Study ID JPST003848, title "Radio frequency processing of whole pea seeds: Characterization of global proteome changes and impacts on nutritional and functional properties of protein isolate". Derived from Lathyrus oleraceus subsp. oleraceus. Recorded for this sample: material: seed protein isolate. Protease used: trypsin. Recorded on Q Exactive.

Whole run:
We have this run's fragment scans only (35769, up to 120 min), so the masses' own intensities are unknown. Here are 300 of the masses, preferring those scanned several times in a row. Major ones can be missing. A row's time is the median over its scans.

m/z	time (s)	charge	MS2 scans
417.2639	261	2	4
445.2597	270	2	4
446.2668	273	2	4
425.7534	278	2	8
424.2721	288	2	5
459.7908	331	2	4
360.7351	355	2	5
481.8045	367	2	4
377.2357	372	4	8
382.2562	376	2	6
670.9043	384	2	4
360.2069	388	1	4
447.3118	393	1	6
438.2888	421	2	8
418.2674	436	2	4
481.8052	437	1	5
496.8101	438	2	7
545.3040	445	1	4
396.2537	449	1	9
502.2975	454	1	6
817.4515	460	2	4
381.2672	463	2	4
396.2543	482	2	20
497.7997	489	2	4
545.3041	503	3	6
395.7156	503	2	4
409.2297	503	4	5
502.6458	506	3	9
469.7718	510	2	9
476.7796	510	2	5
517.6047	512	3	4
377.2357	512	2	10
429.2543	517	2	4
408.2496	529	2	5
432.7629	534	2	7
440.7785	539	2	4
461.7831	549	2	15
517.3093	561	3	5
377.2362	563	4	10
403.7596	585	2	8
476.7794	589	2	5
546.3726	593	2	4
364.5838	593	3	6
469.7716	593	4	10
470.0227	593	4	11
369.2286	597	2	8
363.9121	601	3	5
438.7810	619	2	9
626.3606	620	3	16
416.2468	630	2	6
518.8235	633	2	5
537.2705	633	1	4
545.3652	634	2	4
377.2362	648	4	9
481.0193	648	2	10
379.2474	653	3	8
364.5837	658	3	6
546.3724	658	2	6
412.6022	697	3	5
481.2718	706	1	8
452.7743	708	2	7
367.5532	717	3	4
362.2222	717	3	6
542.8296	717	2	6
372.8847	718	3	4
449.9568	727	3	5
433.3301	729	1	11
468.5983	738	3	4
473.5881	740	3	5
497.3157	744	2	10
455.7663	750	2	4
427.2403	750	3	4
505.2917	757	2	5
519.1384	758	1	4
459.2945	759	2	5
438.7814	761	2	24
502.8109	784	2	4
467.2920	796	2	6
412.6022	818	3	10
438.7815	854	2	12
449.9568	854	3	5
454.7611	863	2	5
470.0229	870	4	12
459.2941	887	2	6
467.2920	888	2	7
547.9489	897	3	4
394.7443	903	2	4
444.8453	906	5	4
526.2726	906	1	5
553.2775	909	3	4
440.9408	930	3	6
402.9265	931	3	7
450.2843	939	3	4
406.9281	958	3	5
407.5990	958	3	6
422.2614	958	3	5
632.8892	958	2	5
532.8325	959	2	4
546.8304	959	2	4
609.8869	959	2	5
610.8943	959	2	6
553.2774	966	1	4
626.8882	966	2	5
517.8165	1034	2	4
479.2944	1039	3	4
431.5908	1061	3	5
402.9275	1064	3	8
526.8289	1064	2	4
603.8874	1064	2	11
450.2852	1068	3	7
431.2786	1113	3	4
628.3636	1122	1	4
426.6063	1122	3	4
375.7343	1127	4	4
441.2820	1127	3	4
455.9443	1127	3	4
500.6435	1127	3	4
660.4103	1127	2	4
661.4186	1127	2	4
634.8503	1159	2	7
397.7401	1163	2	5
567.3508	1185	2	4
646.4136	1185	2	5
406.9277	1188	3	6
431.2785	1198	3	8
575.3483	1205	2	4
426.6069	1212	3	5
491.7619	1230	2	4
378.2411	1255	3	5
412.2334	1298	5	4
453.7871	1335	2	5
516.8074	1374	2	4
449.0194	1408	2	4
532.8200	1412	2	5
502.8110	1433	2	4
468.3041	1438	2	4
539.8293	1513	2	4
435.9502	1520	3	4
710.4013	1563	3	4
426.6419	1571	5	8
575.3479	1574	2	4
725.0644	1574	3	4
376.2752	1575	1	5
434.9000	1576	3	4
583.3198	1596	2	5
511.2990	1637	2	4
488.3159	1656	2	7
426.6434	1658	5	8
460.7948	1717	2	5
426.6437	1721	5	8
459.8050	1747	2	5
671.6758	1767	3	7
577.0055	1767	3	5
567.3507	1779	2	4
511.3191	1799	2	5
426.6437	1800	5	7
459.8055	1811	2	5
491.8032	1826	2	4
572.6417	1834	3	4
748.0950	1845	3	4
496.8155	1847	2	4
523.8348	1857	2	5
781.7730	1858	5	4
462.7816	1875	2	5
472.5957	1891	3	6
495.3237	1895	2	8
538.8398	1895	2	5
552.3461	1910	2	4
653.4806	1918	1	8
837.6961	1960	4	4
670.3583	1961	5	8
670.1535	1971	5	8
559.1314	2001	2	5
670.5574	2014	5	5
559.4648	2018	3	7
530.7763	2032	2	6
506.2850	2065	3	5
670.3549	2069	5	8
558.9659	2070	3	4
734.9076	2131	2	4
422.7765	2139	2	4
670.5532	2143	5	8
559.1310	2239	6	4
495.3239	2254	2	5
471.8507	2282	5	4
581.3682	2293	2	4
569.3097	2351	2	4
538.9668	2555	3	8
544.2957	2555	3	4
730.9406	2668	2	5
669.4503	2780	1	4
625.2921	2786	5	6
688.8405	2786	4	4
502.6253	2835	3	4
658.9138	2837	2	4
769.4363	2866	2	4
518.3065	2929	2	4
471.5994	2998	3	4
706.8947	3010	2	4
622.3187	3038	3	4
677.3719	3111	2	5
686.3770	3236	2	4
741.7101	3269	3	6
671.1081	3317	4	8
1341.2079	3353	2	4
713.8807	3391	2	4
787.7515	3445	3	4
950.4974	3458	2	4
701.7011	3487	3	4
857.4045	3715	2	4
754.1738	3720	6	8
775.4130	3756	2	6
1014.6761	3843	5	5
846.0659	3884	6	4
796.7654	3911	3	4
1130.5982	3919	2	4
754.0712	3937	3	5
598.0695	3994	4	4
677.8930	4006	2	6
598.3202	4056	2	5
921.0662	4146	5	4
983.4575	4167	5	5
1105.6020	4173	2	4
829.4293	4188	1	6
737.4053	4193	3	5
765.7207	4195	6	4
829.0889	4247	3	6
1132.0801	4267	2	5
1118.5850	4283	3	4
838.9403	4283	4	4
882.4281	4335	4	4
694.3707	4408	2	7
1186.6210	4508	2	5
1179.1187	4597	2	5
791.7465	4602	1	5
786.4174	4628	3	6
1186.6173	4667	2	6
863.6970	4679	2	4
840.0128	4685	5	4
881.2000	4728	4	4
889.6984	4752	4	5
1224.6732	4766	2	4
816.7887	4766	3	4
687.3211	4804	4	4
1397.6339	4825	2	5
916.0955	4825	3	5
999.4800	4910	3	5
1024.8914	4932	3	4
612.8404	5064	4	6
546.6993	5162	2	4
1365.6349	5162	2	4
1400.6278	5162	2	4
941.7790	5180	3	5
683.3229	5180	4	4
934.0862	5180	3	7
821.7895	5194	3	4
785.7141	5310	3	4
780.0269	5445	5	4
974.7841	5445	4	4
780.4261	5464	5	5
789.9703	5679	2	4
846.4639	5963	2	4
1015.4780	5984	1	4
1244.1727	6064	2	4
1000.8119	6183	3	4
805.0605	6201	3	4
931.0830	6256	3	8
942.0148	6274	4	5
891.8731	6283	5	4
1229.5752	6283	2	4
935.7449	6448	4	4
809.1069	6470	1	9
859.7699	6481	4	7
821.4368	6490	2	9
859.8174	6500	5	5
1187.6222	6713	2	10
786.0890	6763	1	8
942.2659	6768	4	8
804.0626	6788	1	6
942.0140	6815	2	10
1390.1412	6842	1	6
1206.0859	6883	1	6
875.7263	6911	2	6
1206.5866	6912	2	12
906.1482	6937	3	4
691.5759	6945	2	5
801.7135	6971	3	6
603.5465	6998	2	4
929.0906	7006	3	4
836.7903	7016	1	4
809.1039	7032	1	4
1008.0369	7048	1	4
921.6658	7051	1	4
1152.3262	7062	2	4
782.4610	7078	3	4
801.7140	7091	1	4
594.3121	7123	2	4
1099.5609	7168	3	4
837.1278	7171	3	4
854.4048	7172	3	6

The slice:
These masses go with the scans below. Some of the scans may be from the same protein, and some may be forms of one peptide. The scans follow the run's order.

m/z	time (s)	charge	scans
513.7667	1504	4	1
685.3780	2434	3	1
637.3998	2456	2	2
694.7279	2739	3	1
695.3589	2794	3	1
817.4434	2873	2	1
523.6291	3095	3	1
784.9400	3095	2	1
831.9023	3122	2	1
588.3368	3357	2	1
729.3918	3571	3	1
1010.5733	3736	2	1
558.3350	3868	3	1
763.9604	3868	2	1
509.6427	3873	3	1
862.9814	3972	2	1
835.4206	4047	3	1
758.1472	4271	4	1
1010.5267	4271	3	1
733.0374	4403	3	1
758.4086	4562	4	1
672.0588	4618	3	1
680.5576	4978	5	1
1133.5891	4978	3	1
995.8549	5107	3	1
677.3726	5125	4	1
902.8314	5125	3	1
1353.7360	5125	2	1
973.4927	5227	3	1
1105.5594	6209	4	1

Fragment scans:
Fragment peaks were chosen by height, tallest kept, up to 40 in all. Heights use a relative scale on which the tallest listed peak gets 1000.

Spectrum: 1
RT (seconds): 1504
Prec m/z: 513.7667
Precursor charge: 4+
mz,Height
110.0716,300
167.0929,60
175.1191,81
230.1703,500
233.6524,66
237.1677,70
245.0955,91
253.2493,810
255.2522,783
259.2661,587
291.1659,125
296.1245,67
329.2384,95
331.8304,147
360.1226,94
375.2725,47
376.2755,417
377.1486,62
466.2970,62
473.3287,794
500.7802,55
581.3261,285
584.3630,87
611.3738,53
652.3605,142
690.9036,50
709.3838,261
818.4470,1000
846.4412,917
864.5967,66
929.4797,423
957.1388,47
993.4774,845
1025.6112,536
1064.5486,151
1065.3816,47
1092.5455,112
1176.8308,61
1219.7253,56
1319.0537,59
Interpreted peaks: [(376.2755, "y1"), (473.3287, "y2"), (237.1677, "y2^2"), (329.2384, "b1"), (466.2970, "b2"), (233.6524, "b2^2"), (581.3261, "b3"), (291.1659, "b3^2"), (652.3605, "b4"), (709.3838, "b5"), (846.4412, "b6"), (993.4774, "b7"), (331.8304, "b7^3"), (1092.5455, "b8"), (584.3630, "y3-NH3"), (929.4797, "b7-CH4SO"), (818.4470, "a6"), (1064.5486, "a8"), (245.0955, "internal PM[Oxidation]"), (360.1226, "internal PM[Oxidation]D"), (110.0716, "imm H"), (230.1703, "whole tag")]
Peptide: [TMT6plex]-VHDAGHM[Oxidation]VPM[Oxidation]DQPK[TMT6plex] (0.99)
From: Carboxypeptidase (KIW84_064906, A0A9D4WDI8)

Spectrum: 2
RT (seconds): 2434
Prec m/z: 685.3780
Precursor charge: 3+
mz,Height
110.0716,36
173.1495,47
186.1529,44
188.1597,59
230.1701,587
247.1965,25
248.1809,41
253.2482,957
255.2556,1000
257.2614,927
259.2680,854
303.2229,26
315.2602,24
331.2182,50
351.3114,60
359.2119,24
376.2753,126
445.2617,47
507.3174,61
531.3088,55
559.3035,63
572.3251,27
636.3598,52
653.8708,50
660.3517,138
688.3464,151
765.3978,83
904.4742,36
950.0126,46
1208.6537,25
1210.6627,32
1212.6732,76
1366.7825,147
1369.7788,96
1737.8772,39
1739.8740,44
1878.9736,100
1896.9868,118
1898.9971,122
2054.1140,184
Interpreted peaks: [(376.2753, "y1"), (507.3174, "y2"), (636.3598, "y3"), (765.3978, "y4"), (1366.7825, "y7"), (331.2182, "b1"), (445.2617, "b2"), (559.3035, "b3"), (688.3464, "b4"), (303.2229, "a1"), (531.3088, "a3"), (660.3517, "a4"), (2054.1140, "precursor"), (230.1701, "whole tag")]
Peptide: [TMT6plex]-TNNEPFK[TMT6plex]EEMK[TMT6plex] (0.90)
From: Beta-galactosidase (KIW84_071897, A0A9D4VLY0)

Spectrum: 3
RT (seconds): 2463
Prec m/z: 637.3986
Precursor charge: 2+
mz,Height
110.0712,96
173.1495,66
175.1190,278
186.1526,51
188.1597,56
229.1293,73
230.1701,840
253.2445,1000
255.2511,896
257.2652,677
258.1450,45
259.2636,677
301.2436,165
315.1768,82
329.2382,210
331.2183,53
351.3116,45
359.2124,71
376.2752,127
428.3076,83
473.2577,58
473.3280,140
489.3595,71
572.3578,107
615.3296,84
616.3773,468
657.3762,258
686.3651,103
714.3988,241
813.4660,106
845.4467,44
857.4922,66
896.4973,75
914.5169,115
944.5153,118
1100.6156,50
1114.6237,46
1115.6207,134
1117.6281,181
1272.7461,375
Interpreted peaks: [(376.2752, "y1"), (489.3595, "y2"), (359.2124, "b1"), (473.2577, "b2"), (615.3296, "b4"), (686.3651, "b5"), (331.2183, "a1"), (230.1701, "whole tag")]
Peptide: [TMT6plex]-ENAAAVLK[TMT6plex] (0.90)
From: 6-phosphogluconate dehydrogenase, decarboxylating (KIW84_070766, A0A9D4VGJ8)

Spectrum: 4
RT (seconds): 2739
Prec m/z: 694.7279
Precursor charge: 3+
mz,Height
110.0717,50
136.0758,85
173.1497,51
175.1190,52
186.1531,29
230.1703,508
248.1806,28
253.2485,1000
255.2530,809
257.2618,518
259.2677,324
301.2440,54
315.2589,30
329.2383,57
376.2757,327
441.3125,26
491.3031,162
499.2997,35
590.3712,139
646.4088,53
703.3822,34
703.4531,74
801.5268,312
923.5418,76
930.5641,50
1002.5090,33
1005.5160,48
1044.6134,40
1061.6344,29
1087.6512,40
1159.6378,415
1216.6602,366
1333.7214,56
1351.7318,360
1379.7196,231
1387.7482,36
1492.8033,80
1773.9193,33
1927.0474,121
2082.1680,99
Interpreted peaks: [(376.2757, "y1"), (491.3031, "y2"), (590.3712, "y3"), (703.4531, "y4"), (923.5418, "y6"), (329.2383, "b1"), (801.5268, "b3"), (930.5641, "b4"), (1044.6134, "b6"), (1159.6378, "b7"), (1216.6602, "b8"), (1379.7196, "b9"), (1492.8033, "b10"), (301.2440, "a1"), (1351.7318, "a9"), (2082.1680, "precursor"), (136.0758, "imm Y"), (230.1703, "whole tag")]
Peptide: [TMT6plex]-VK[TMT6plex]DEGGDGYLVDK[TMT6plex] (0.99)
From: 6-phosphogluconate dehydrogenase, decarboxylating (KIW84_070766, A0A9D4VGJ8)

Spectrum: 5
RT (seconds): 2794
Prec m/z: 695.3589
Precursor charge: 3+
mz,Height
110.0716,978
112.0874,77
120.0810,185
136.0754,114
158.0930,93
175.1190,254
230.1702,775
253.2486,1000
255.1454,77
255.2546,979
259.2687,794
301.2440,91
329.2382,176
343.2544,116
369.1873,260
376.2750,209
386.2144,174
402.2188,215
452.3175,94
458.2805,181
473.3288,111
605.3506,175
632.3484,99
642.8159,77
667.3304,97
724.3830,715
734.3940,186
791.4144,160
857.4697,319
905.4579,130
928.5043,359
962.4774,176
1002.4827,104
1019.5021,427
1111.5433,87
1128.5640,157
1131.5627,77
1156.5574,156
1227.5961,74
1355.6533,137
Interpreted peaks: [(175.1190, "y1"), (386.2144, "y3"), (857.4697, "y8"), (928.5043, "y9"), (329.2382, "b1"), (458.2805, "b2"), (605.3506, "b3"), (734.3940, "b4"), (791.4144, "b5"), (905.4579, "b6"), (962.4774, "b7"), (1019.5021, "b8"), (1156.5574, "b9"), (1227.5961, "b10"), (642.8159, "b11^2"), (1355.6533, "b12"), (158.0930, "y1-NH3"), (369.1873, "y3-NH3"), (667.3304, "y14-NH3^2"), (1002.4827, "b8-NH3"), (301.2440, "a1"), (1128.5640, "a9"), (110.0716, "imm H"), (112.0874, "imm R-NH3"), (120.0810, "imm F"), (230.1702, "whole tag")]
Peptide: [TMT6plex]-VEFEGNGGHAGAVLMPNR (0.99)
From: Ureidoglycolate hydrolase (KIW84_063668, A0A9D5A541)

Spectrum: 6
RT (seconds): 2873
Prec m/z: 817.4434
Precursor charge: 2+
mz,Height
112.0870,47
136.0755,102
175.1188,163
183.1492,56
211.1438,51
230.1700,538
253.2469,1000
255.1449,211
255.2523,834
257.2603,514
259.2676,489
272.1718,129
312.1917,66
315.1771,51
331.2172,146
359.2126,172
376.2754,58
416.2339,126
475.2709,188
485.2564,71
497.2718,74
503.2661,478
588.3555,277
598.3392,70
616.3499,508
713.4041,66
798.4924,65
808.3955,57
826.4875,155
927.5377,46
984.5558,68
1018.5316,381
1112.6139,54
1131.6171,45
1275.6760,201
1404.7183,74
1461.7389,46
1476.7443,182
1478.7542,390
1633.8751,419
Interpreted peaks: [(175.1188, "y1"), (272.1718, "y2"), (808.3955, "y7"), (1018.5316, "y9"), (1131.6171, "y10"), (359.2126, "b1"), (416.2339, "b2"), (503.2661, "b3"), (616.3499, "b4"), (713.4041, "b5"), (826.4875, "b6"), (927.5377, "b7"), (984.5558, "b8"), (1112.6139, "b9"), (1275.6760, "b10"), (255.1449, "y2-NH3"), (485.2564, "b3-H2O"), (598.3392, "b4-H2O"), (331.2172, "a1"), (475.2709, "a3"), (588.3555, "a4"), (798.4924, "a6"), (1633.8751, "precursor"), (312.1917, "internal PLT"), (497.2718, "internal PLTGQ"), (112.0870, "imm R-NH3"), (136.0755, "imm Y"), (230.1700, "whole tag")]
Peptide: [TMT6plex]-EGSLPLTGQYSPR (0.99)
From: 6-phosphogluconate dehydrogenase, decarboxylating (KIW84_070766, A0A9D4VGJ8)

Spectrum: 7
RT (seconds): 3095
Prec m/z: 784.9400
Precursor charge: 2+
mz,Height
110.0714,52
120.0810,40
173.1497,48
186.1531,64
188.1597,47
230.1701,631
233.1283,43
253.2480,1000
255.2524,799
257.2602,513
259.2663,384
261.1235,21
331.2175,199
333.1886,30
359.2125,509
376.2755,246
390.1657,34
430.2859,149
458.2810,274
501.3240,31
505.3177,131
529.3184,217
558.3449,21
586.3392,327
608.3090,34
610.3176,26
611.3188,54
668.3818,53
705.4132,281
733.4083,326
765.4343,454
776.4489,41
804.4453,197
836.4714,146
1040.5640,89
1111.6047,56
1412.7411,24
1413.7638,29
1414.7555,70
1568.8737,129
Interpreted peaks: [(376.2755, "y1"), (505.3177, "y2"), (668.3818, "y3"), (765.4343, "y4"), (836.4714, "y5"), (1040.5640, "y7"), (1111.6047, "y8"), (359.2125, "b1"), (458.2810, "b2"), (529.3184, "b3"), (586.3392, "b4"), (733.4083, "b5"), (804.4453, "b6"), (331.2175, "a1"), (430.2859, "a2"), (501.3240, "a3"), (558.3449, "a4"), (705.4132, "a5"), (776.4489, "a6"), (1568.8737, "precursor"), (233.1283, "internal PY-CO"), (261.1235, "internal PY"), (390.1657, "internal PYE"), (120.0810, "imm F"), (230.1701, "whole tag")]
Peptide: [TMT6plex]-EVAGFAPYEK[TMT6plex] (0.99)
From: 60S ribosomal protein L36 (KIW84_065354, A0A9D5A9M6)

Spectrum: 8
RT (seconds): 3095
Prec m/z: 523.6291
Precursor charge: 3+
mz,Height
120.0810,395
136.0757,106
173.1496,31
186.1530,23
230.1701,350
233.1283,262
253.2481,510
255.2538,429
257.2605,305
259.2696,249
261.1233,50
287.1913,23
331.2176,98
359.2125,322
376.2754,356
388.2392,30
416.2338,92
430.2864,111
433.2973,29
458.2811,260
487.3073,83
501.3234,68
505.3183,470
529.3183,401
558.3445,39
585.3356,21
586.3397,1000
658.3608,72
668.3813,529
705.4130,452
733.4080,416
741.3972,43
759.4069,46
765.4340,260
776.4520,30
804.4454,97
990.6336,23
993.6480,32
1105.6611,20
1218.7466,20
Same neutral mass as scan 7, at another charge and at about the same time. Recurring here: scan 7's b3, b4, b5, b6, y1, y2, y3 and y4.
Interpreted peaks: [(376.2754, "y1"), (505.3183, "y2"), (668.3813, "y3"), (765.4340, "y4"), (359.2125, "b1"), (458.2811, "b2"), (529.3183, "b3"), (586.3397, "b4"), (733.4080, "b5"), (804.4454, "b6"), (487.3073, "y2-H2O"), (331.2176, "a1"), (430.2864, "a2"), (501.3234, "a3"), (558.3445, "a4"), (705.4130, "a5"), (776.4520, "a6"), (233.1283, "internal PY-CO"), (261.1233, "internal PY"), (120.0810, "imm F"), (136.0757, "imm Y"), (230.1701, "whole tag")]
Peptide: [TMT6plex]-EVAGFAPYEK[TMT6plex] (0.99)
From: 60S ribosomal protein L36 (KIW84_065354, A0A9D5A9M6)

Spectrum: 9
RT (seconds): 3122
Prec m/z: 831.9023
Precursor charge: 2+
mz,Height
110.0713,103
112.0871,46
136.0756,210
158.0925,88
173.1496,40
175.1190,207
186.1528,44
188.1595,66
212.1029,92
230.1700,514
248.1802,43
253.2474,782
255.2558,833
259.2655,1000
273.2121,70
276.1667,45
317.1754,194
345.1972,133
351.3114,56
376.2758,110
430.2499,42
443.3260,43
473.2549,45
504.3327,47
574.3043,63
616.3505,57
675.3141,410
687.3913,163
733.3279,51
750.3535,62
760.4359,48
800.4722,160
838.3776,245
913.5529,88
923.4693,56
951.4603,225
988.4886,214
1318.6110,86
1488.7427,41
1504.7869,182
Interpreted peaks: [(175.1190, "y1"), (276.1667, "y2"), (988.4886, "y7"), (1318.6110, "y10"), (345.1972, "b1"), (473.2549, "b2"), (675.3141, "b4"), (838.3776, "b5"), (951.4603, "b6"), (158.0925, "y1-NH3"), (923.4693, "a6"), (112.0871, "imm R-NH3"), (136.0756, "imm Y"), (230.1700, "whole tag")]
Peptide: [TMT6plex]-DQSDYLWYSTR (0.99)
From: Beta-galactosidase (KIW84_071897, A0A9D4VLY0)

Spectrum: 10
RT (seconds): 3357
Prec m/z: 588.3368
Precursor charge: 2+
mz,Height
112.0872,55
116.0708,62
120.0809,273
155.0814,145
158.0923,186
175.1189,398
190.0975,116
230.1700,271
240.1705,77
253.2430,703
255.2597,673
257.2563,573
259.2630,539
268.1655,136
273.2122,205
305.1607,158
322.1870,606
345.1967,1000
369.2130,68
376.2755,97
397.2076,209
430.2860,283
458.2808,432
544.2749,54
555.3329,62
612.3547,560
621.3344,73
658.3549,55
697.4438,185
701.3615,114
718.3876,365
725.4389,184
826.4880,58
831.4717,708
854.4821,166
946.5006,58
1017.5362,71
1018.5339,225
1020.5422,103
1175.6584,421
Interpreted peaks: [(175.1189, "y1"), (322.1870, "y2"), (621.3344, "y5"), (718.3876, "y6"), (831.4717, "y7"), (345.1967, "b1"), (458.2808, "b2"), (555.3329, "b3"), (612.3547, "b4"), (725.4389, "b5"), (854.4821, "b6"), (158.0923, "y1-NH3"), (305.1607, "y2-NH3"), (701.3615, "y6-NH3"), (430.2860, "a2"), (697.4438, "a5"), (826.4880, "a6"), (1175.6584, "precursor"), (155.0814, "internal PG"), (268.1655, "internal IPG"), (397.2076, "internal PGIE"), (544.2749, "internal PGIEF"), (112.0872, "imm R-NH3"), (120.0809, "imm F"), (230.1700, "whole tag")]
Peptide: [TMT6plex]-DIPGIEFR (0.99)
From: Beta-galactosidase (KIW84_071897, A0A9D4VLY0)

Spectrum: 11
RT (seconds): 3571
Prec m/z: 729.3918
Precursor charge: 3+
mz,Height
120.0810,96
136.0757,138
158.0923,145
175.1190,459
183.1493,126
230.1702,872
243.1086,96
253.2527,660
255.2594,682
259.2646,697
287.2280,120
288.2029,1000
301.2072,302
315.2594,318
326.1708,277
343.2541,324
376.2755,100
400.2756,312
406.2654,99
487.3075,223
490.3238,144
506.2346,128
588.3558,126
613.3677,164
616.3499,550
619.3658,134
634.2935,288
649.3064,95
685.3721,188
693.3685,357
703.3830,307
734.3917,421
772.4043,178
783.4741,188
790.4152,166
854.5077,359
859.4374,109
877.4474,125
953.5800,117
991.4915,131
Interpreted peaks: [(175.1190, "y1"), (288.2029, "y2"), (613.3677, "y5"), (783.4741, "y7"), (854.5077, "y8"), (953.5800, "y9"), (301.2072, "b1"), (400.2756, "b2"), (487.3075, "b3"), (616.3499, "b4"), (703.3830, "b5"), (790.4152, "b6"), (877.4474, "b7"), (991.4915, "b8"), (158.0923, "y1-NH3"), (685.3721, "b5-H2O"), (772.4043, "b6-H2O"), (859.4374, "b7-H2O"), (588.3558, "a4"), (243.1086, "internal NQ"), (326.1708, "internal PID"), (230.1702, "whole tag")]
Peptide: [TMT6plex]-AVSESSSNNQVAGLPIDLR (0.99)
From: Enoyl-[acyl-carrier-protein] reductase [NADH], chloroplastic (KIW84_034698, A0A9D4Y040)

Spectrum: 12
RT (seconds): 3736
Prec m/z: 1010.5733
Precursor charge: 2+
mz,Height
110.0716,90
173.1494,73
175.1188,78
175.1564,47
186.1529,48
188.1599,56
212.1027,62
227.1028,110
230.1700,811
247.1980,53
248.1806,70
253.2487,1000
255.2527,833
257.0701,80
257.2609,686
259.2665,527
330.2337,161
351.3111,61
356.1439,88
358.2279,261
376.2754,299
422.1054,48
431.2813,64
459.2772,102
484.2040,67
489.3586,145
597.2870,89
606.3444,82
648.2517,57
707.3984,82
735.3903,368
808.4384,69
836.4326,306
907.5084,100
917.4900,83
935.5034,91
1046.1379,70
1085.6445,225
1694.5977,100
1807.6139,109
Interpreted peaks: [(376.2754, "y1"), (489.3586, "y2"), (1085.6445, "y7"), (358.2279, "b1"), (459.2772, "b2"), (606.3444, "b3"), (735.3903, "b4"), (836.4326, "b5"), (935.5034, "b6"), (917.4900, "b6-H2O"), (330.2337, "a1"), (431.2813, "a2"), (808.4384, "a5"), (907.5084, "a6"), (356.1439, "internal PEE"), (484.2040, "internal PEEQ"), (597.2870, "internal PEEQL"), (230.1700, "whole tag")]
Peptide: [TMT6plex]-QTFETVPEEQLLK[TMT6plex] (0.99)
From: Cleavage polyadenylation factor subunit fip1 (KIW84_051560, A0A9D4WMP9)

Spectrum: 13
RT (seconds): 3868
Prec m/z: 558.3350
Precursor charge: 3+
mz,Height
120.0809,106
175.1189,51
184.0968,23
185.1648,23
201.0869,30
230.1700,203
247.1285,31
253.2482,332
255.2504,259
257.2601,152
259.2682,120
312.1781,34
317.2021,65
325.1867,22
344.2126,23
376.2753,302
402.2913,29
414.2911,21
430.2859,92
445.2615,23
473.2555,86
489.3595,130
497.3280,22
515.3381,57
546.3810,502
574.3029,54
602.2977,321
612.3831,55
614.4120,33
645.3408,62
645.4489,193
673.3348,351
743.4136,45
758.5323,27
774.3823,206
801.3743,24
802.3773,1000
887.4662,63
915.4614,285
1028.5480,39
Interpreted peaks: [(376.2753, "y1"), (489.3595, "y2"), (546.3810, "y3"), (645.4489, "y4"), (758.5323, "y5"), (344.2126, "b2"), (473.2555, "b3"), (602.2977, "b4"), (673.3348, "b5"), (802.3773, "b6"), (915.4614, "b7"), (1028.5480, "b8"), (445.2615, "a3"), (574.3029, "a4"), (645.3408, "a5"), (774.3823, "a6"), (887.4662, "a7"), (201.0869, "internal EA"), (230.1700, "whole tag")]
Peptide: [TMT6plex]-GGEEAELLVGLK[TMT6plex] (0.99)
From: Translocon-associated protein subunit alpha (KIW84_050079, A0A9D4WGH5)

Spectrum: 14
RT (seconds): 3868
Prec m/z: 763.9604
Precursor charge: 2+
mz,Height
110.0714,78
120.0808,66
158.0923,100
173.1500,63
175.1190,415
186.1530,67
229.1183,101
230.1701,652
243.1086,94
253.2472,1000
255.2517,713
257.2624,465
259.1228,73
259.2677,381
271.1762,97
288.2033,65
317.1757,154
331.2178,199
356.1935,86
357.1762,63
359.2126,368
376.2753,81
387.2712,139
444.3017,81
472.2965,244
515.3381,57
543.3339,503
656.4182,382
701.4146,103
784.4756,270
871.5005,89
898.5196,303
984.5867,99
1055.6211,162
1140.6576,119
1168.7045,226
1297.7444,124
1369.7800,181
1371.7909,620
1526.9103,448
Interpreted peaks: [(175.1190, "y1"), (288.2033, "y2"), (387.2712, "y3"), (871.5005, "y7"), (984.5867, "y8"), (1055.6211, "y9"), (1168.7045, "y10"), (359.2126, "b1"), (472.2965, "b2"), (543.3339, "b3"), (656.4182, "b4"), (784.4756, "b5"), (898.5196, "b6"), (158.0923, "y1-NH3"), (271.1762, "y2-NH3"), (331.2178, "a1"), (444.3017, "a2"), (515.3381, "a3"), (1526.9103, "precursor"), (229.1183, "internal EV"), (243.1086, "internal QN"), (356.1935, "internal IQN"), (357.1762, "internal NIE"), (230.1701, "whole tag")]
Peptide: [TMT6plex]-ELAIQNIEVLR (0.99)
From: RNA helicase (KIW84_062095, A0A9D5A7U9)

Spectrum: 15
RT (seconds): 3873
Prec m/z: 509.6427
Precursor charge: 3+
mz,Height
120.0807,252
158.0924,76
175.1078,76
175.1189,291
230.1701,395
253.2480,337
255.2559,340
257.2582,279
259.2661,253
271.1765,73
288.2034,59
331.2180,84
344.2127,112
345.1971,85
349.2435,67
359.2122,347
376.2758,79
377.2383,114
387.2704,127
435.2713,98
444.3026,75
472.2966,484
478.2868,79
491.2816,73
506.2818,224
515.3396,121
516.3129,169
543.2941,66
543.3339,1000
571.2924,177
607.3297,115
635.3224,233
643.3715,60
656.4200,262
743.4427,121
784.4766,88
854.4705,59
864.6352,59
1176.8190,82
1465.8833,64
The same neutral mass as scan 14, in a different charge state and at about the same time. Shared peaks include that scan's b1, b2, b3, b4, b5, y1, y2 and y3.
Interpreted peaks: [(175.1189, "y1"), (288.2034, "y2"), (387.2704, "y3"), (516.3129, "y4"), (743.4427, "y6"), (359.2122, "b1"), (472.2966, "b2"), (543.3339, "b3"), (656.4200, "b4"), (784.4766, "b5"), (158.0924, "y1-NH3"), (271.1765, "y2-NH3"), (854.4705, "y7-NH3"), (331.2180, "a1"), (444.3026, "a2"), (515.3396, "a3"), (230.1701, "whole tag")]
Peptide: [TMT6plex]-ELAIQNIEVLR (0.99)
From: RNA helicase (KIW84_062095, A0A9D5A7U9)

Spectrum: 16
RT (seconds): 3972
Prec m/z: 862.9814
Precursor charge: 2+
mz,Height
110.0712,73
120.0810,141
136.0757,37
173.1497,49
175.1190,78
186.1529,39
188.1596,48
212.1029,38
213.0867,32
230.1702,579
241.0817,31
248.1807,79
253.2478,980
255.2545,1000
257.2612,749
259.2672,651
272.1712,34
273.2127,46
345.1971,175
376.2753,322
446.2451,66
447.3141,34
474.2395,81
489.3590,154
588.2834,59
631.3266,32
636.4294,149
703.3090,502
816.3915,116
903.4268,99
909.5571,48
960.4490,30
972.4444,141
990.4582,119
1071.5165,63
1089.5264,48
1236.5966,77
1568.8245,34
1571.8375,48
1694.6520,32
Interpreted peaks: [(376.2753, "y1"), (489.3590, "y2"), (636.4294, "y3"), (909.5571, "y6"), (345.1971, "b1"), (474.2395, "b2"), (588.2834, "b3"), (703.3090, "b4"), (816.3915, "b5"), (903.4268, "b6"), (990.4582, "b7"), (1089.5264, "b8"), (1236.5966, "b9"), (972.4444, "b7-H2O"), (1071.5165, "b8-H2O"), (446.2451, "a2"), (120.0810, "imm F"), (230.1702, "whole tag")]
Peptide: [TMT6plex]-DENDLSSVFLK[TMT6plex] (0.99)
From: Ureidoglycolate hydrolase (KIW84_063668, A0A9D5A541)

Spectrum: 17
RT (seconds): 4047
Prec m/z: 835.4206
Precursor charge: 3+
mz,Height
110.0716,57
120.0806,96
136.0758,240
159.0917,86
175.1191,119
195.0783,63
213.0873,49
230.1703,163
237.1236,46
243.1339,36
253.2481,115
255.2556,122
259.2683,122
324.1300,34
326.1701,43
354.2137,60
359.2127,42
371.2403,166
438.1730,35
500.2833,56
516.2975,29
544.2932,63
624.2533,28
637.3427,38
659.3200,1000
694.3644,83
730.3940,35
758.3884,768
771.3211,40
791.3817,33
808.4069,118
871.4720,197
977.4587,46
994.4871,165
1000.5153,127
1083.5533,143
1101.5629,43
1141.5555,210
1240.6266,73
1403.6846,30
Interpreted peaks: [(175.1191, "y1"), (371.2403, "y3"), (500.2833, "y4"), (637.3427, "y5"), (694.3644, "y6"), (808.4069, "y7"), (994.4871, "y8"), (1141.5555, "y9"), (1240.6266, "y10"), (1403.6846, "y11"), (359.2127, "b1"), (544.2932, "b4"), (659.3200, "b5"), (758.3884, "b6"), (871.4720, "b7"), (1000.5153, "b8"), (1101.5629, "b9"), (354.2137, "y3-NH3"), (791.3817, "y7-NH3"), (977.4587, "y8-NH3"), (1083.5533, "b9-H2O"), (516.2975, "a4"), (730.3940, "a6"), (243.1339, "internal IE"), (324.1300, "internal GHE"), (326.1701, "internal EPV"), (438.1730, "internal NGHE"), (110.0716, "imm H"), (120.0806, "imm F"), (136.0758, "imm Y"), (159.0917, "imm W"), (230.1703, "whole tag")]
Peptide: [TMT6plex]-EGGADVIETYVFWNGHEPVR (0.99)
From: Beta-galactosidase (KIW84_071897, A0A9D4VLY0)

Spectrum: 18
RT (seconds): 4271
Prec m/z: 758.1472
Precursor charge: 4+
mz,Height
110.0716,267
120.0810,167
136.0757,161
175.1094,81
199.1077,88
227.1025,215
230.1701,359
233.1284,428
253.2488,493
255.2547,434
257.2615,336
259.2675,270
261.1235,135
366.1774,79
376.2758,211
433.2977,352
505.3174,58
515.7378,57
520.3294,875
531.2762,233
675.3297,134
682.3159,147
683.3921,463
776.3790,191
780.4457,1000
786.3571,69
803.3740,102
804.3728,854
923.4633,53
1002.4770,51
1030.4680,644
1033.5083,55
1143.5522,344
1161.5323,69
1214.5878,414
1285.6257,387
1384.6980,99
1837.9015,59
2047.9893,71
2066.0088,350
Interpreted peaks: [(376.2758, "y1"), (433.2977, "y2"), (520.3294, "y3"), (683.3921, "y4"), (780.4457, "y5"), (531.2762, "b2"), (675.3297, "b4"), (804.3728, "b5"), (1030.4680, "b7"), (1143.5522, "b8"), (1214.5878, "b9"), (1285.6257, "b10"), (1384.6980, "b11"), (1837.9015, "b16"), (2066.0088, "b18"), (1033.5083, "b18^2"), (786.3571, "b5-H2O"), (2047.9893, "b18-H2O"), (776.3790, "a5"), (1002.4770, "a7"), (199.1077, "internal EP-CO"), (227.1025, "internal EP"), (233.1284, "internal PY-CO"), (261.1235, "internal PY"), (366.1774, "internal HID"), (110.0716, "imm H"), (136.0757, "imm Y"), (230.1701, "whole tag")]
Peptide: [TMT6plex]-WDGSEPELAAVATGSHIDAIPYSGK[TMT6plex] (0.99)
From: Ureidoglycolate hydrolase (KIW84_063668, A0A9D5A541)

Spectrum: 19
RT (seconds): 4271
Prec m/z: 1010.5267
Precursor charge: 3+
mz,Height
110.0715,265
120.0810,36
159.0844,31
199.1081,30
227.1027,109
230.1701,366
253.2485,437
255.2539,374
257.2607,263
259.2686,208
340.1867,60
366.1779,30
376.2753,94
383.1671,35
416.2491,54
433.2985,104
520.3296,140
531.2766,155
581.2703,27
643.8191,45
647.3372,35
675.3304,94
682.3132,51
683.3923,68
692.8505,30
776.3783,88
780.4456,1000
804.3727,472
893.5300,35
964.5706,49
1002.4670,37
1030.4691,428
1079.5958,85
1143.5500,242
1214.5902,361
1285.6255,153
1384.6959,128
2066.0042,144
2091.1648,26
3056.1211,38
The same neutral mass as scan 18, at another charge and at about the same time. The peaks in common include that scan's b10, b11, b18, y1, y2, y3, y4 and y5.
Interpreted peaks: [(376.2753, "y1"), (433.2985, "y2"), (520.3296, "y3"), (683.3923, "y4"), (780.4456, "y5"), (893.5300, "y6"), (964.5706, "y7"), (1079.5958, "y8"), (416.2491, "b1"), (531.2766, "b2"), (675.3304, "b4"), (804.3727, "b5"), (1030.4691, "b7"), (1143.5500, "b8"), (1214.5902, "b9"), (1285.6255, "b10"), (1384.6959, "b11"), (2066.0042, "b18"), (647.3372, "a4"), (776.3783, "a5"), (1002.4670, "a7"), (199.1081, "internal EP-CO"), (227.1027, "internal EP"), (340.1867, "internal PEL"), (366.1779, "internal HID"), (383.1671, "internal TGSH"), (110.0715, "imm H"), (230.1701, "whole tag")]
Peptide: [TMT6plex]-WDGSEPELAAVATGSHIDAIPYSGK[TMT6plex] (0.99)
From: Ureidoglycolate hydrolase (KIW84_063668, A0A9D5A541)

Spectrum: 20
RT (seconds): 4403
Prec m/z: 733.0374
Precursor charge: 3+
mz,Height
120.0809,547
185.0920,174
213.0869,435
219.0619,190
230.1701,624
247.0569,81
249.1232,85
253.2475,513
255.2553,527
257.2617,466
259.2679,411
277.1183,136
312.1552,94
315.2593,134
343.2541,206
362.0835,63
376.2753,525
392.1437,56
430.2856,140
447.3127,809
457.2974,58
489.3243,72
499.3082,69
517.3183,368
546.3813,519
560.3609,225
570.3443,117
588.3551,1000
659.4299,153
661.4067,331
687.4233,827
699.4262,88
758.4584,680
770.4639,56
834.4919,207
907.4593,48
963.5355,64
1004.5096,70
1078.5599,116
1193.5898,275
Interpreted peaks: [(376.2753, "y1"), (447.3127, "y2"), (546.3813, "y3"), (661.4067, "y4"), (758.4584, "y5"), (907.4593, "y6"), (1004.5096, "y7"), (343.2541, "b1"), (430.2856, "b2"), (517.3183, "b3"), (588.3551, "b4"), (687.4233, "b5"), (834.4919, "b6"), (963.5355, "b7"), (1078.5599, "b8"), (1193.5898, "b9"), (499.3082, "b3-H2O"), (570.3443, "b4-H2O"), (315.2593, "a1"), (489.3243, "a3"), (560.3609, "a4"), (659.4299, "a5"), (185.0920, "internal DP-CO"), (213.0869, "internal DP"), (219.0619, "internal PC[+45.9877]-CO"), (247.0569, "internal PC[+45.9877]"), (249.1232, "internal FE-CO"), (277.1183, "internal FE"), (312.1552, "internal PDV"), (362.0835, "internal DPC[+45.9877]"), (392.1437, "internal FED"), (120.0809, "imm F"), (230.1701, "whole tag")]
Peptide: [+229.1629]-ISSAVFEDDPC[+45.9877]PDVAK[+229.1629] (0.90)
From: Beta-galactosidase (KIW84_071897, A0A9D4VLY0)

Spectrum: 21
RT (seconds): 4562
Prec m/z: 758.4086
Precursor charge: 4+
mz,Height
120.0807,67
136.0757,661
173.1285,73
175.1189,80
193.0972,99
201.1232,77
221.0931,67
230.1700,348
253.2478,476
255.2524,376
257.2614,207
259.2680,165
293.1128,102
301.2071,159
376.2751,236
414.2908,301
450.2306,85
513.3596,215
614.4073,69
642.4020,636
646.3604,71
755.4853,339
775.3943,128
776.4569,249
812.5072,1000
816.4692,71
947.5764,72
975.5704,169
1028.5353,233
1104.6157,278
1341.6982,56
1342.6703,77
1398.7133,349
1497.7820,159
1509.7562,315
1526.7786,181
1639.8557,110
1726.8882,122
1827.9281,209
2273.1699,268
Interpreted peaks: [(376.2751, "y1"), (1028.5353, "y6"), (1341.6982, "y9"), (1398.7133, "y10"), (1526.7786, "y11"), (1639.8557, "y12"), (1726.8882, "y13"), (1827.9281, "y14"), (301.2071, "b1"), (414.2908, "b2"), (513.3596, "b3"), (642.4020, "b4"), (755.4853, "b5"), (812.5072, "b6"), (975.5704, "b7"), (1104.6157, "b8"), (1509.7562, "y11-NH3"), (614.4073, "a4"), (947.5764, "a7"), (173.1285, "internal VT-CO"), (193.0972, "internal GY-CO"), (201.1232, "internal VT"), (221.0931, "internal GY"), (293.1128, "internal YE"), (136.0757, "imm Y"), (230.1700, "whole tag")]
Peptide: [TMT6plex]-ALVELGYEVTSIQGALEHDERDK[TMT6plex] (0.99)
From: RNA helicase (KIW84_062095, A0A9D5A7U9)

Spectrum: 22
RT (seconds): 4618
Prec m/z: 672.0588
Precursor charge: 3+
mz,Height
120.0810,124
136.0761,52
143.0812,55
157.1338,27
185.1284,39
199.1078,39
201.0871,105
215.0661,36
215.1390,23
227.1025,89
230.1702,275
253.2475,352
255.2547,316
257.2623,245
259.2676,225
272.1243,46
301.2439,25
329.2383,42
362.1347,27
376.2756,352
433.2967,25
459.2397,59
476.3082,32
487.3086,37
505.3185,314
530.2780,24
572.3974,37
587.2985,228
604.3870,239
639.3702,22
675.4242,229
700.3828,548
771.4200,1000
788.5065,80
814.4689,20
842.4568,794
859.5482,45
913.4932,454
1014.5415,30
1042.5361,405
Interpreted peaks: [(376.2756, "y1"), (505.3185, "y2"), (604.3870, "y3"), (675.4242, "y4"), (788.5065, "y5"), (859.5482, "y6"), (459.2397, "b2"), (530.2780, "b3"), (587.2985, "b4"), (700.3828, "b5"), (771.4200, "b6"), (842.4568, "b7"), (913.4932, "b8"), (1042.5361, "b9"), (487.3086, "y2-H2O"), (1014.5415, "a9"), (143.0812, "internal AA"), (157.1338, "internal LA-CO"), (185.1284, "internal LA"), (201.0871, "internal AE"), (272.1243, "internal AAE"), (230.1702, "whole tag")]
Peptide: [TMT6plex]-NDAGLAAAELALAVEK[TMT6plex] (0.99)
From: Ureidoglycolate hydrolase (KIW84_063668, A0A9D5A541)

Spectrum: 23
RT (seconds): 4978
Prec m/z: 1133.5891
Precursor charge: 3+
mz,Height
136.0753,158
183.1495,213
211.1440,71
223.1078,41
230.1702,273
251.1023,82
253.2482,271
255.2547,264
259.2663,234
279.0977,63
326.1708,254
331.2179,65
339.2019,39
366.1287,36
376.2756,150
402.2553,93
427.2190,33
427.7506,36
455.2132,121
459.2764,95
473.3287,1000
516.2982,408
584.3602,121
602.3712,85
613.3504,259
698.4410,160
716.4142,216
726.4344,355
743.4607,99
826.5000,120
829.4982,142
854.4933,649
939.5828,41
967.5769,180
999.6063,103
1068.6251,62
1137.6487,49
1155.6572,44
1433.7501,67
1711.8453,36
Interpreted peaks: [(376.2756, "y1"), (473.3287, "y2"), (602.3712, "y3"), (716.4142, "y4"), (829.4982, "y5"), (999.6063, "y7"), (331.2179, "b1"), (402.2553, "b2"), (459.2764, "b3"), (516.2982, "b4"), (613.3504, "b5"), (726.4344, "b6"), (854.4933, "b7"), (967.5769, "b8"), (1068.6251, "b9"), (1155.6572, "b10"), (1433.7501, "b12"), (1711.8453, "b14"), (584.3602, "y3-H2O"), (1137.6487, "b10-H2O"), (698.4410, "a6"), (826.5000, "a7"), (939.5828, "a8"), (183.1495, "internal PL-CO"), (211.1440, "internal PL"), (223.1078, "internal SY-CO"), (251.1023, "internal SY"), (279.0977, "internal YD"), (326.1708, "internal PID"), (339.2019, "internal PLQ"), (366.1287, "internal SYD"), (455.2132, "internal PIDE"), (136.0753, "imm Y"), (230.1702, "whole tag")]
Peptide: [TMT6plex]-TAGGPLQITSYDYDAPIDEYGLLNEPK[TMT6plex] (0.99)
From: Beta-galactosidase (KIW84_071897, A0A9D4VLY0)

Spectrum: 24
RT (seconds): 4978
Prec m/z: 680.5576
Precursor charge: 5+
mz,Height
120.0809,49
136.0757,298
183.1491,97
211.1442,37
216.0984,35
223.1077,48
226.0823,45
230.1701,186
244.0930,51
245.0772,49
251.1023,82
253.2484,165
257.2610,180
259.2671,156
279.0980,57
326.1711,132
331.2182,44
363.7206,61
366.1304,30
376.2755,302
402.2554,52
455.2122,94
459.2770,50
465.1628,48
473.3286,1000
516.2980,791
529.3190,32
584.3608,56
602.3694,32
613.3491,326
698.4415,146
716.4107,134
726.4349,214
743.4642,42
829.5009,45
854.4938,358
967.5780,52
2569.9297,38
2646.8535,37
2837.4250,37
The same neutral mass as scan 23, in a different charge state and at about the same time. Shared peaks include scan 23's b6, b7, b8, y1, y2, y3, y4 and y5.
Interpreted peaks: [(376.2755, "y1"), (473.3286, "y2"), (602.3694, "y3"), (716.4107, "y4"), (829.5009, "y5"), (331.2182, "b1"), (402.2554, "b2"), (459.2770, "b3"), (516.2980, "b4"), (613.3491, "b5"), (726.4349, "b6"), (854.4938, "b7"), (967.5780, "b8"), (584.3608, "y3-H2O"), (698.4415, "a6"), (183.1491, "internal PL-CO"), (211.1442, "internal PL"), (216.0984, "internal NE-CO"), (223.1077, "internal SY-CO"), (226.0823, "internal NE-H2O"), (244.0930, "internal NE"), (245.0772, "internal DE"), (251.1023, "internal SY"), (279.0980, "internal YD"), (326.1711, "internal PID"), (366.1304, "internal SYD"), (455.2122, "internal PIDE"), (465.1628, "internal DYDA"), (136.0757, "imm Y"), (230.1701, "whole tag")]
Peptide: [TMT6plex]-TAGGPLQITSYDYDAPIDEYGLLNEPK[TMT6plex] (0.99)
From: Beta-galactosidase (KIW84_071897, A0A9D4VLY0)

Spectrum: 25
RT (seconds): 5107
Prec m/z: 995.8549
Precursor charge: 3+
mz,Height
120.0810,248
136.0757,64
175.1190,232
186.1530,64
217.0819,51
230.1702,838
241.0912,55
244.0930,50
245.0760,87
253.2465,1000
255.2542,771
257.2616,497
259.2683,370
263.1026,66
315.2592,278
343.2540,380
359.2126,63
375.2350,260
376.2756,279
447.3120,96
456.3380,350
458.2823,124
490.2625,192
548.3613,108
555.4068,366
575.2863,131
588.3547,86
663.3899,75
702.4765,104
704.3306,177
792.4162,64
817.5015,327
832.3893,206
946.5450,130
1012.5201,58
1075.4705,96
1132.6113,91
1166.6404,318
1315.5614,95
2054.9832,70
Interpreted peaks: [(175.1190, "y1"), (375.2350, "y3"), (490.2625, "y4"), (1166.6404, "y8"), (343.2540, "b1"), (456.3380, "b2"), (555.4068, "b3"), (702.4765, "b4"), (817.5015, "b5"), (946.5450, "b6"), (1132.6113, "b8"), (315.2592, "a1"), (120.0810, "imm F"), (230.1702, "whole tag")]
Peptide: [TMT6plex]-ILVFDEADQMLAEDGFK[TMT6plex]DDSLR (0.90)
From: RNA helicase (KIW84_062095, A0A9D5A7U9)

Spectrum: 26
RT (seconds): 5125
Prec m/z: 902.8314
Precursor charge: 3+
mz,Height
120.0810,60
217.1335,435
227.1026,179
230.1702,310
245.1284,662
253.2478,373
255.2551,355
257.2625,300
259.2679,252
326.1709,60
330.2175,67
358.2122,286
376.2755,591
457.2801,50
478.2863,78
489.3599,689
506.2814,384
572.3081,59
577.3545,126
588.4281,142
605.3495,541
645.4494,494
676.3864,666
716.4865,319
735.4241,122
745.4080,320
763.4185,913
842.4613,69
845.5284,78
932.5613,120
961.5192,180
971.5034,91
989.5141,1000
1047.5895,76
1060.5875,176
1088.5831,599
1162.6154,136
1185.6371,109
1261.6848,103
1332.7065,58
Interpreted peaks: [(376.2755, "y1"), (489.3599, "y2"), (588.4281, "y3"), (645.4494, "y4"), (716.4865, "y5"), (845.5284, "y6"), (932.5613, "y7"), (1047.5895, "y8"), (1162.6154, "y9"), (1261.6848, "y10"), (506.2814, "b2"), (605.3495, "b3"), (676.3864, "b4"), (763.4185, "b5"), (989.5141, "b7"), (1088.5831, "b8"), (1185.6371, "b9"), (1332.7065, "b10"), (745.4080, "b5-H2O"), (842.4613, "b6-H2O"), (971.5034, "b7-H2O"), (478.2863, "a2"), (577.3545, "a3"), (735.4241, "a5"), (961.5192, "a7"), (1060.5875, "a8"), (217.1335, "internal PF-CO"), (227.1026, "internal PE"), (245.1284, "internal PF"), (326.1709, "internal PEV"), (358.2122, "internal PFI"), (457.2801, "internal VPFI"), (572.3081, "internal PFIVD"), (120.0810, "imm F"), (230.1702, "whole tag")]
Peptide: [TMT6plex]-EFVASPEVPFIVDDSEAGVLK[TMT6plex] (0.99)
From: Carboxypeptidase (KIW84_064906, A0A9D4WDI8)

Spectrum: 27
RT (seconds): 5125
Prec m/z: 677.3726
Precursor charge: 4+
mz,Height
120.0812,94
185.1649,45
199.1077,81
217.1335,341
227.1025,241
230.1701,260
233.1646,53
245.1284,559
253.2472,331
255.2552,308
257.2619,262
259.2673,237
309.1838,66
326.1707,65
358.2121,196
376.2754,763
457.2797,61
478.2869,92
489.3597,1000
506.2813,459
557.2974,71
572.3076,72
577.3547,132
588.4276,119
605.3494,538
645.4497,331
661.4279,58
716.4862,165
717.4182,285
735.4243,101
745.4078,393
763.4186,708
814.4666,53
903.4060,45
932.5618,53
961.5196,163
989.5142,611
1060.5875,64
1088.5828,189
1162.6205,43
The same neutral mass as scan 26, at another charge and at about the same time. Shared peaks include that scan's b8, y1, y2, y3, y4, y5, y7 and y9.
Interpreted peaks: [(376.2754, "y1"), (489.3597, "y2"), (588.4276, "y3"), (645.4497, "y4"), (716.4862, "y5"), (932.5618, "y7"), (1162.6205, "y9"), (506.2813, "b2"), (605.3494, "b3"), (763.4186, "b5"), (989.5142, "b7"), (1088.5828, "b8"), (745.4078, "b5-H2O"), (478.2869, "a2"), (577.3547, "a3"), (735.4243, "a5"), (961.5196, "a7"), (1060.5875, "a8"), (199.1077, "internal PE-CO"), (217.1335, "internal PF-CO"), (227.1025, "internal PE"), (245.1284, "internal PF"), (326.1707, "internal PEV"), (358.2121, "internal PFI"), (457.2797, "internal VPFI"), (572.3076, "internal PFIVD"), (120.0812, "imm F"), (230.1701, "whole tag")]
Peptide: [TMT6plex]-EFVASPEVPFIVDDSEAGVLK[TMT6plex] (0.99)
From: Carboxypeptidase (KIW84_064906, A0A9D4WDI8)

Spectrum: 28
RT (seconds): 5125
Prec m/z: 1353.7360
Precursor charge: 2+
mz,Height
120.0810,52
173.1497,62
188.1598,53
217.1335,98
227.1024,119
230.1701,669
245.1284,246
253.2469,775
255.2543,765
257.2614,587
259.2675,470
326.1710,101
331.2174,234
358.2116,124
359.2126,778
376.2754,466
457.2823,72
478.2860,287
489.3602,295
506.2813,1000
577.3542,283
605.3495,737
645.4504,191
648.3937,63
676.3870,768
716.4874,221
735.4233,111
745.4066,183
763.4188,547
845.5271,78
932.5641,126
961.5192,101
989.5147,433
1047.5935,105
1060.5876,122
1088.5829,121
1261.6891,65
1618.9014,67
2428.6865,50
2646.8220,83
The same neutral mass as scan 27, at another charge and at about the same time. Recurring here: that scan's b5, b7, b8, y1, y2, y4, y5 and y7.
Interpreted peaks: [(376.2754, "y1"), (489.3602, "y2"), (645.4504, "y4"), (716.4874, "y5"), (845.5271, "y6"), (932.5641, "y7"), (1047.5935, "y8"), (1261.6891, "y10"), (1618.9014, "y13"), (359.2126, "b1"), (506.2813, "b2"), (605.3495, "b3"), (676.3870, "b4"), (763.4188, "b5"), (989.5147, "b7"), (1088.5829, "b8"), (745.4066, "b5-H2O"), (331.2174, "a1"), (478.2860, "a2"), (577.3542, "a3"), (648.3937, "a4"), (735.4233, "a5"), (961.5192, "a7"), (1060.5876, "a8"), (217.1335, "internal PF-CO"), (227.1024, "internal PE"), (245.1284, "internal PF"), (326.1710, "internal PEV"), (358.2116, "internal PFI"), (457.2823, "internal VPFI"), (120.0810, "imm F"), (230.1701, "whole tag")]
Peptide: [TMT6plex]-EFVASPEVPFIVDDSEAGVLK[TMT6plex] (0.99)
From: Carboxypeptidase (KIW84_064906, A0A9D4WDI8)

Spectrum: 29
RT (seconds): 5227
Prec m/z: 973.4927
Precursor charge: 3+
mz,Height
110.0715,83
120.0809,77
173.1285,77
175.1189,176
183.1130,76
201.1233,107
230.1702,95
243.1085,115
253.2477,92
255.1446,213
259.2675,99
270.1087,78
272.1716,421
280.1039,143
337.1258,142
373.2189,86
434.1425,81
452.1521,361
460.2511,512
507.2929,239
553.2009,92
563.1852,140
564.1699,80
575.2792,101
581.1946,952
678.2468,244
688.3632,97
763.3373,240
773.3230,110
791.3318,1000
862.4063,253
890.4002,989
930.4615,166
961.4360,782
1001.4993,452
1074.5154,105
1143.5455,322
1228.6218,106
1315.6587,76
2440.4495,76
Interpreted peaks: no assignments
Peptide: no reliable match

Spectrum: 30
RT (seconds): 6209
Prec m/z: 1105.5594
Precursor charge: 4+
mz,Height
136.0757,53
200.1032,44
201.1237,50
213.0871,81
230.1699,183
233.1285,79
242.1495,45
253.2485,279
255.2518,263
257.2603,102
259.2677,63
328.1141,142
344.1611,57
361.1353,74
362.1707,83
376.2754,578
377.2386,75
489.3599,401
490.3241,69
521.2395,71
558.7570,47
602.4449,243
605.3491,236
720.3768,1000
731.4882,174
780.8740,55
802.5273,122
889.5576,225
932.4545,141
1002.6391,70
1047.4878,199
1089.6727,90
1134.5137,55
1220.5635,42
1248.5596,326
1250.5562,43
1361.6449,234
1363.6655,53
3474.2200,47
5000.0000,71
Interpreted peaks: [(376.2754, "y1"), (489.3599, "y2"), (602.4449, "y3"), (731.4882, "y4"), (802.5273, "y5"), (889.5576, "y6"), (1002.6391, "y7"), (1089.6727, "y8"), (377.2386, "b1"), (490.3241, "b2"), (605.3491, "b3"), (720.3768, "b4"), (932.4545, "b6"), (1047.4878, "b7"), (1134.5137, "b8"), (1248.5596, "b9"), (1361.6449, "b10"), (1220.5635, "a9"), (200.1032, "internal QA"), (201.1237, "internal VT"), (213.0871, "internal DP"), (242.1495, "internal IQ"), (328.1141, "internal DDP"), (344.1611, "internal TPY-H2O"), (361.1353, "internal TSGD"), (362.1707, "internal TPY"), (136.0757, "imm Y"), (230.1699, "whole tag")]
Peptide: [TMT6plex]-FLDDPDDSNIQAVTSGDTPYTSAATFEELSLSAELLK[TMT6plex] (0.90)
From: RNA helicase (KIW84_062095, A0A9D5A7U9)

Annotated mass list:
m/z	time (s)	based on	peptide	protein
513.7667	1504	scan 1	[TMT6plex]-VHDAGHM[Oxidation]VPM[Oxidation]DQPK[TMT6plex]	Carboxypeptidase (A0A9D4WDI8)
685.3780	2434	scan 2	[TMT6plex]-TNNEPFK[TMT6plex]EEMK[TMT6plex]	Beta-galactosidase (A0A9D4VLY0)
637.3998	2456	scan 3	[TMT6plex]-ENAAAVLK[TMT6plex]	6-phosphogluconate dehydrogenase, decarboxylating (A0A9D4VGJ8)
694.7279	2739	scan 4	[TMT6plex]-VK[TMT6plex]DEGGDGYLVDK[TMT6plex]	6-phosphogluconate dehydrogenase, decarboxylating (A0A9D4VGJ8)
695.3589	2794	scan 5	[TMT6plex]-VEFEGNGGHAGAVLMPNR	Ureidoglycolate hydrolase (A0A9D5A541)
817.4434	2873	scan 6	[TMT6plex]-EGSLPLTGQYSPR	6-phosphogluconate dehydrogenase, decarboxylating (A0A9D4VGJ8)
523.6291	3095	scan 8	[TMT6plex]-EVAGFAPYEK[TMT6plex]	60S ribosomal protein L36 (A0A9D5A9M6)
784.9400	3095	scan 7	[TMT6plex]-EVAGFAPYEK[TMT6plex]	60S ribosomal protein L36 (A0A9D5A9M6)
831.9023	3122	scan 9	[TMT6plex]-DQSDYLWYSTR	Beta-galactosidase (A0A9D4VLY0)
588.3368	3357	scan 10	[TMT6plex]-DIPGIEFR	Beta-galactosidase (A0A9D4VLY0)
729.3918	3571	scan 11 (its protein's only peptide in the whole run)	[TMT6plex]-AVSESSSNNQVAGLPIDLR	Enoyl-[acyl-carrier-protein] reductase [NADH], chloroplastic (A0A9D4Y040) (rests on one peptide)
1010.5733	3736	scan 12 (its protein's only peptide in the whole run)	[TMT6plex]-QTFETVPEEQLLK[TMT6plex]	Cleavage polyadenylation factor subunit fip1 (A0A9D4WMP9) (rests on one peptide)
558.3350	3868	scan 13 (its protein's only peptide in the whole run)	[TMT6plex]-GGEEAELLVGLK[TMT6plex]	Translocon-associated protein subunit alpha (A0A9D4WGH5) (rests on one peptide)
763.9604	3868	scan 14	[TMT6plex]-ELAIQNIEVLR	RNA helicase (A0A9D5A7U9)
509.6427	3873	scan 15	[TMT6plex]-ELAIQNIEVLR	RNA helicase (A0A9D5A7U9)
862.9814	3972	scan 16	[TMT6plex]-DENDLSSVFLK[TMT6plex]	Ureidoglycolate hydrolase (A0A9D5A541)
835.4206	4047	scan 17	[TMT6plex]-EGGADVIETYVFWNGHEPVR	Beta-galactosidase (A0A9D4VLY0)
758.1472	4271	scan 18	[TMT6plex]-WDGSEPELAAVATGSHIDAIPYSGK[TMT6plex]	Ureidoglycolate hydrolase (A0A9D5A541)
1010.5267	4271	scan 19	[TMT6plex]-WDGSEPELAAVATGSHIDAIPYSGK[TMT6plex]	Ureidoglycolate hydrolase (A0A9D5A541)
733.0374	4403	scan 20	[+229.1629]-ISSAVFEDDPC[+45.9877]PDVAK[+229.1629]	Beta-galactosidase (A0A9D4VLY0)
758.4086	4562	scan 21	[TMT6plex]-ALVELGYEVTSIQGALEHDERDK[TMT6plex]	RNA helicase (A0A9D5A7U9)
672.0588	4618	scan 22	[TMT6plex]-NDAGLAAAELALAVEK[TMT6plex]	Ureidoglycolate hydrolase (A0A9D5A541)
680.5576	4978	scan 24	[TMT6plex]-TAGGPLQITSYDYDAPIDEYGLLNEPK[TMT6plex]	Beta-galactosidase (A0A9D4VLY0)
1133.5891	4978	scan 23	[TMT6plex]-TAGGPLQITSYDYDAPIDEYGLLNEPK[TMT6plex]	Beta-galactosidase (A0A9D4VLY0)
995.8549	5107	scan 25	[TMT6plex]-ILVFDEADQMLAEDGFK[TMT6plex]DDSLR	RNA helicase (A0A9D5A7U9)
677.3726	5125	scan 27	[TMT6plex]-EFVASPEVPFIVDDSEAGVLK[TMT6plex]	Carboxypeptidase (A0A9D4WDI8)
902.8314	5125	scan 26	[TMT6plex]-EFVASPEVPFIVDDSEAGVLK[TMT6plex]	Carboxypeptidase (A0A9D4WDI8)
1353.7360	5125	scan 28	[TMT6plex]-EFVASPEVPFIVDDSEAGVLK[TMT6plex]	Carboxypeptidase (A0A9D4WDI8)
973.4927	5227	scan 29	unassigned	-
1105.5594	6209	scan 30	[TMT6plex]-FLDDPDDSNIQAVTSGDTPYTSAATFEELSLSAELLK[TMT6plex]	RNA helicase (A0A9D5A7U9)

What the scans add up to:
- Scans 1, 26, 27 and 28: 2 peptides of Carboxypeptidase (KIW84_064906, A0A9D4WDI8). These scans cover residues 431-451 and 461-474 of its 502 residues.
- Scans 2, 9, 10, 17, 20, 23 and 24: 6 peptides of Beta-galactosidase (KIW84_071897, A0A9D4VLY0). These scans cover residues 75-94, 142-160, 310-336, 507-517 and 859-874 of its 893 residues.
- Scans 3, 4 and 6: 3 peptides of 6-phosphogluconate dehydrogenase, decarboxylating (KIW84_070766, A0A9D4VGJ8). These scans cover residues 52-64, 246-258 and 303-310 of its 492 residues.
- Scans 5, 16, 18, 19 and 22: 4 peptides of Ureidoglycolate hydrolase (KIW84_063668, A0A9D5A541). These scans cover residues 82-106, 190-200 and 239-272 of its 433 residues.
- Scans 14, 15, 21, 25 and 30: 4 peptides of RNA helicase (KIW84_062095, A0A9D5A7U9). These scans cover residues 54-90, 159-169, 227-248 and 348-370 of its 489 residues.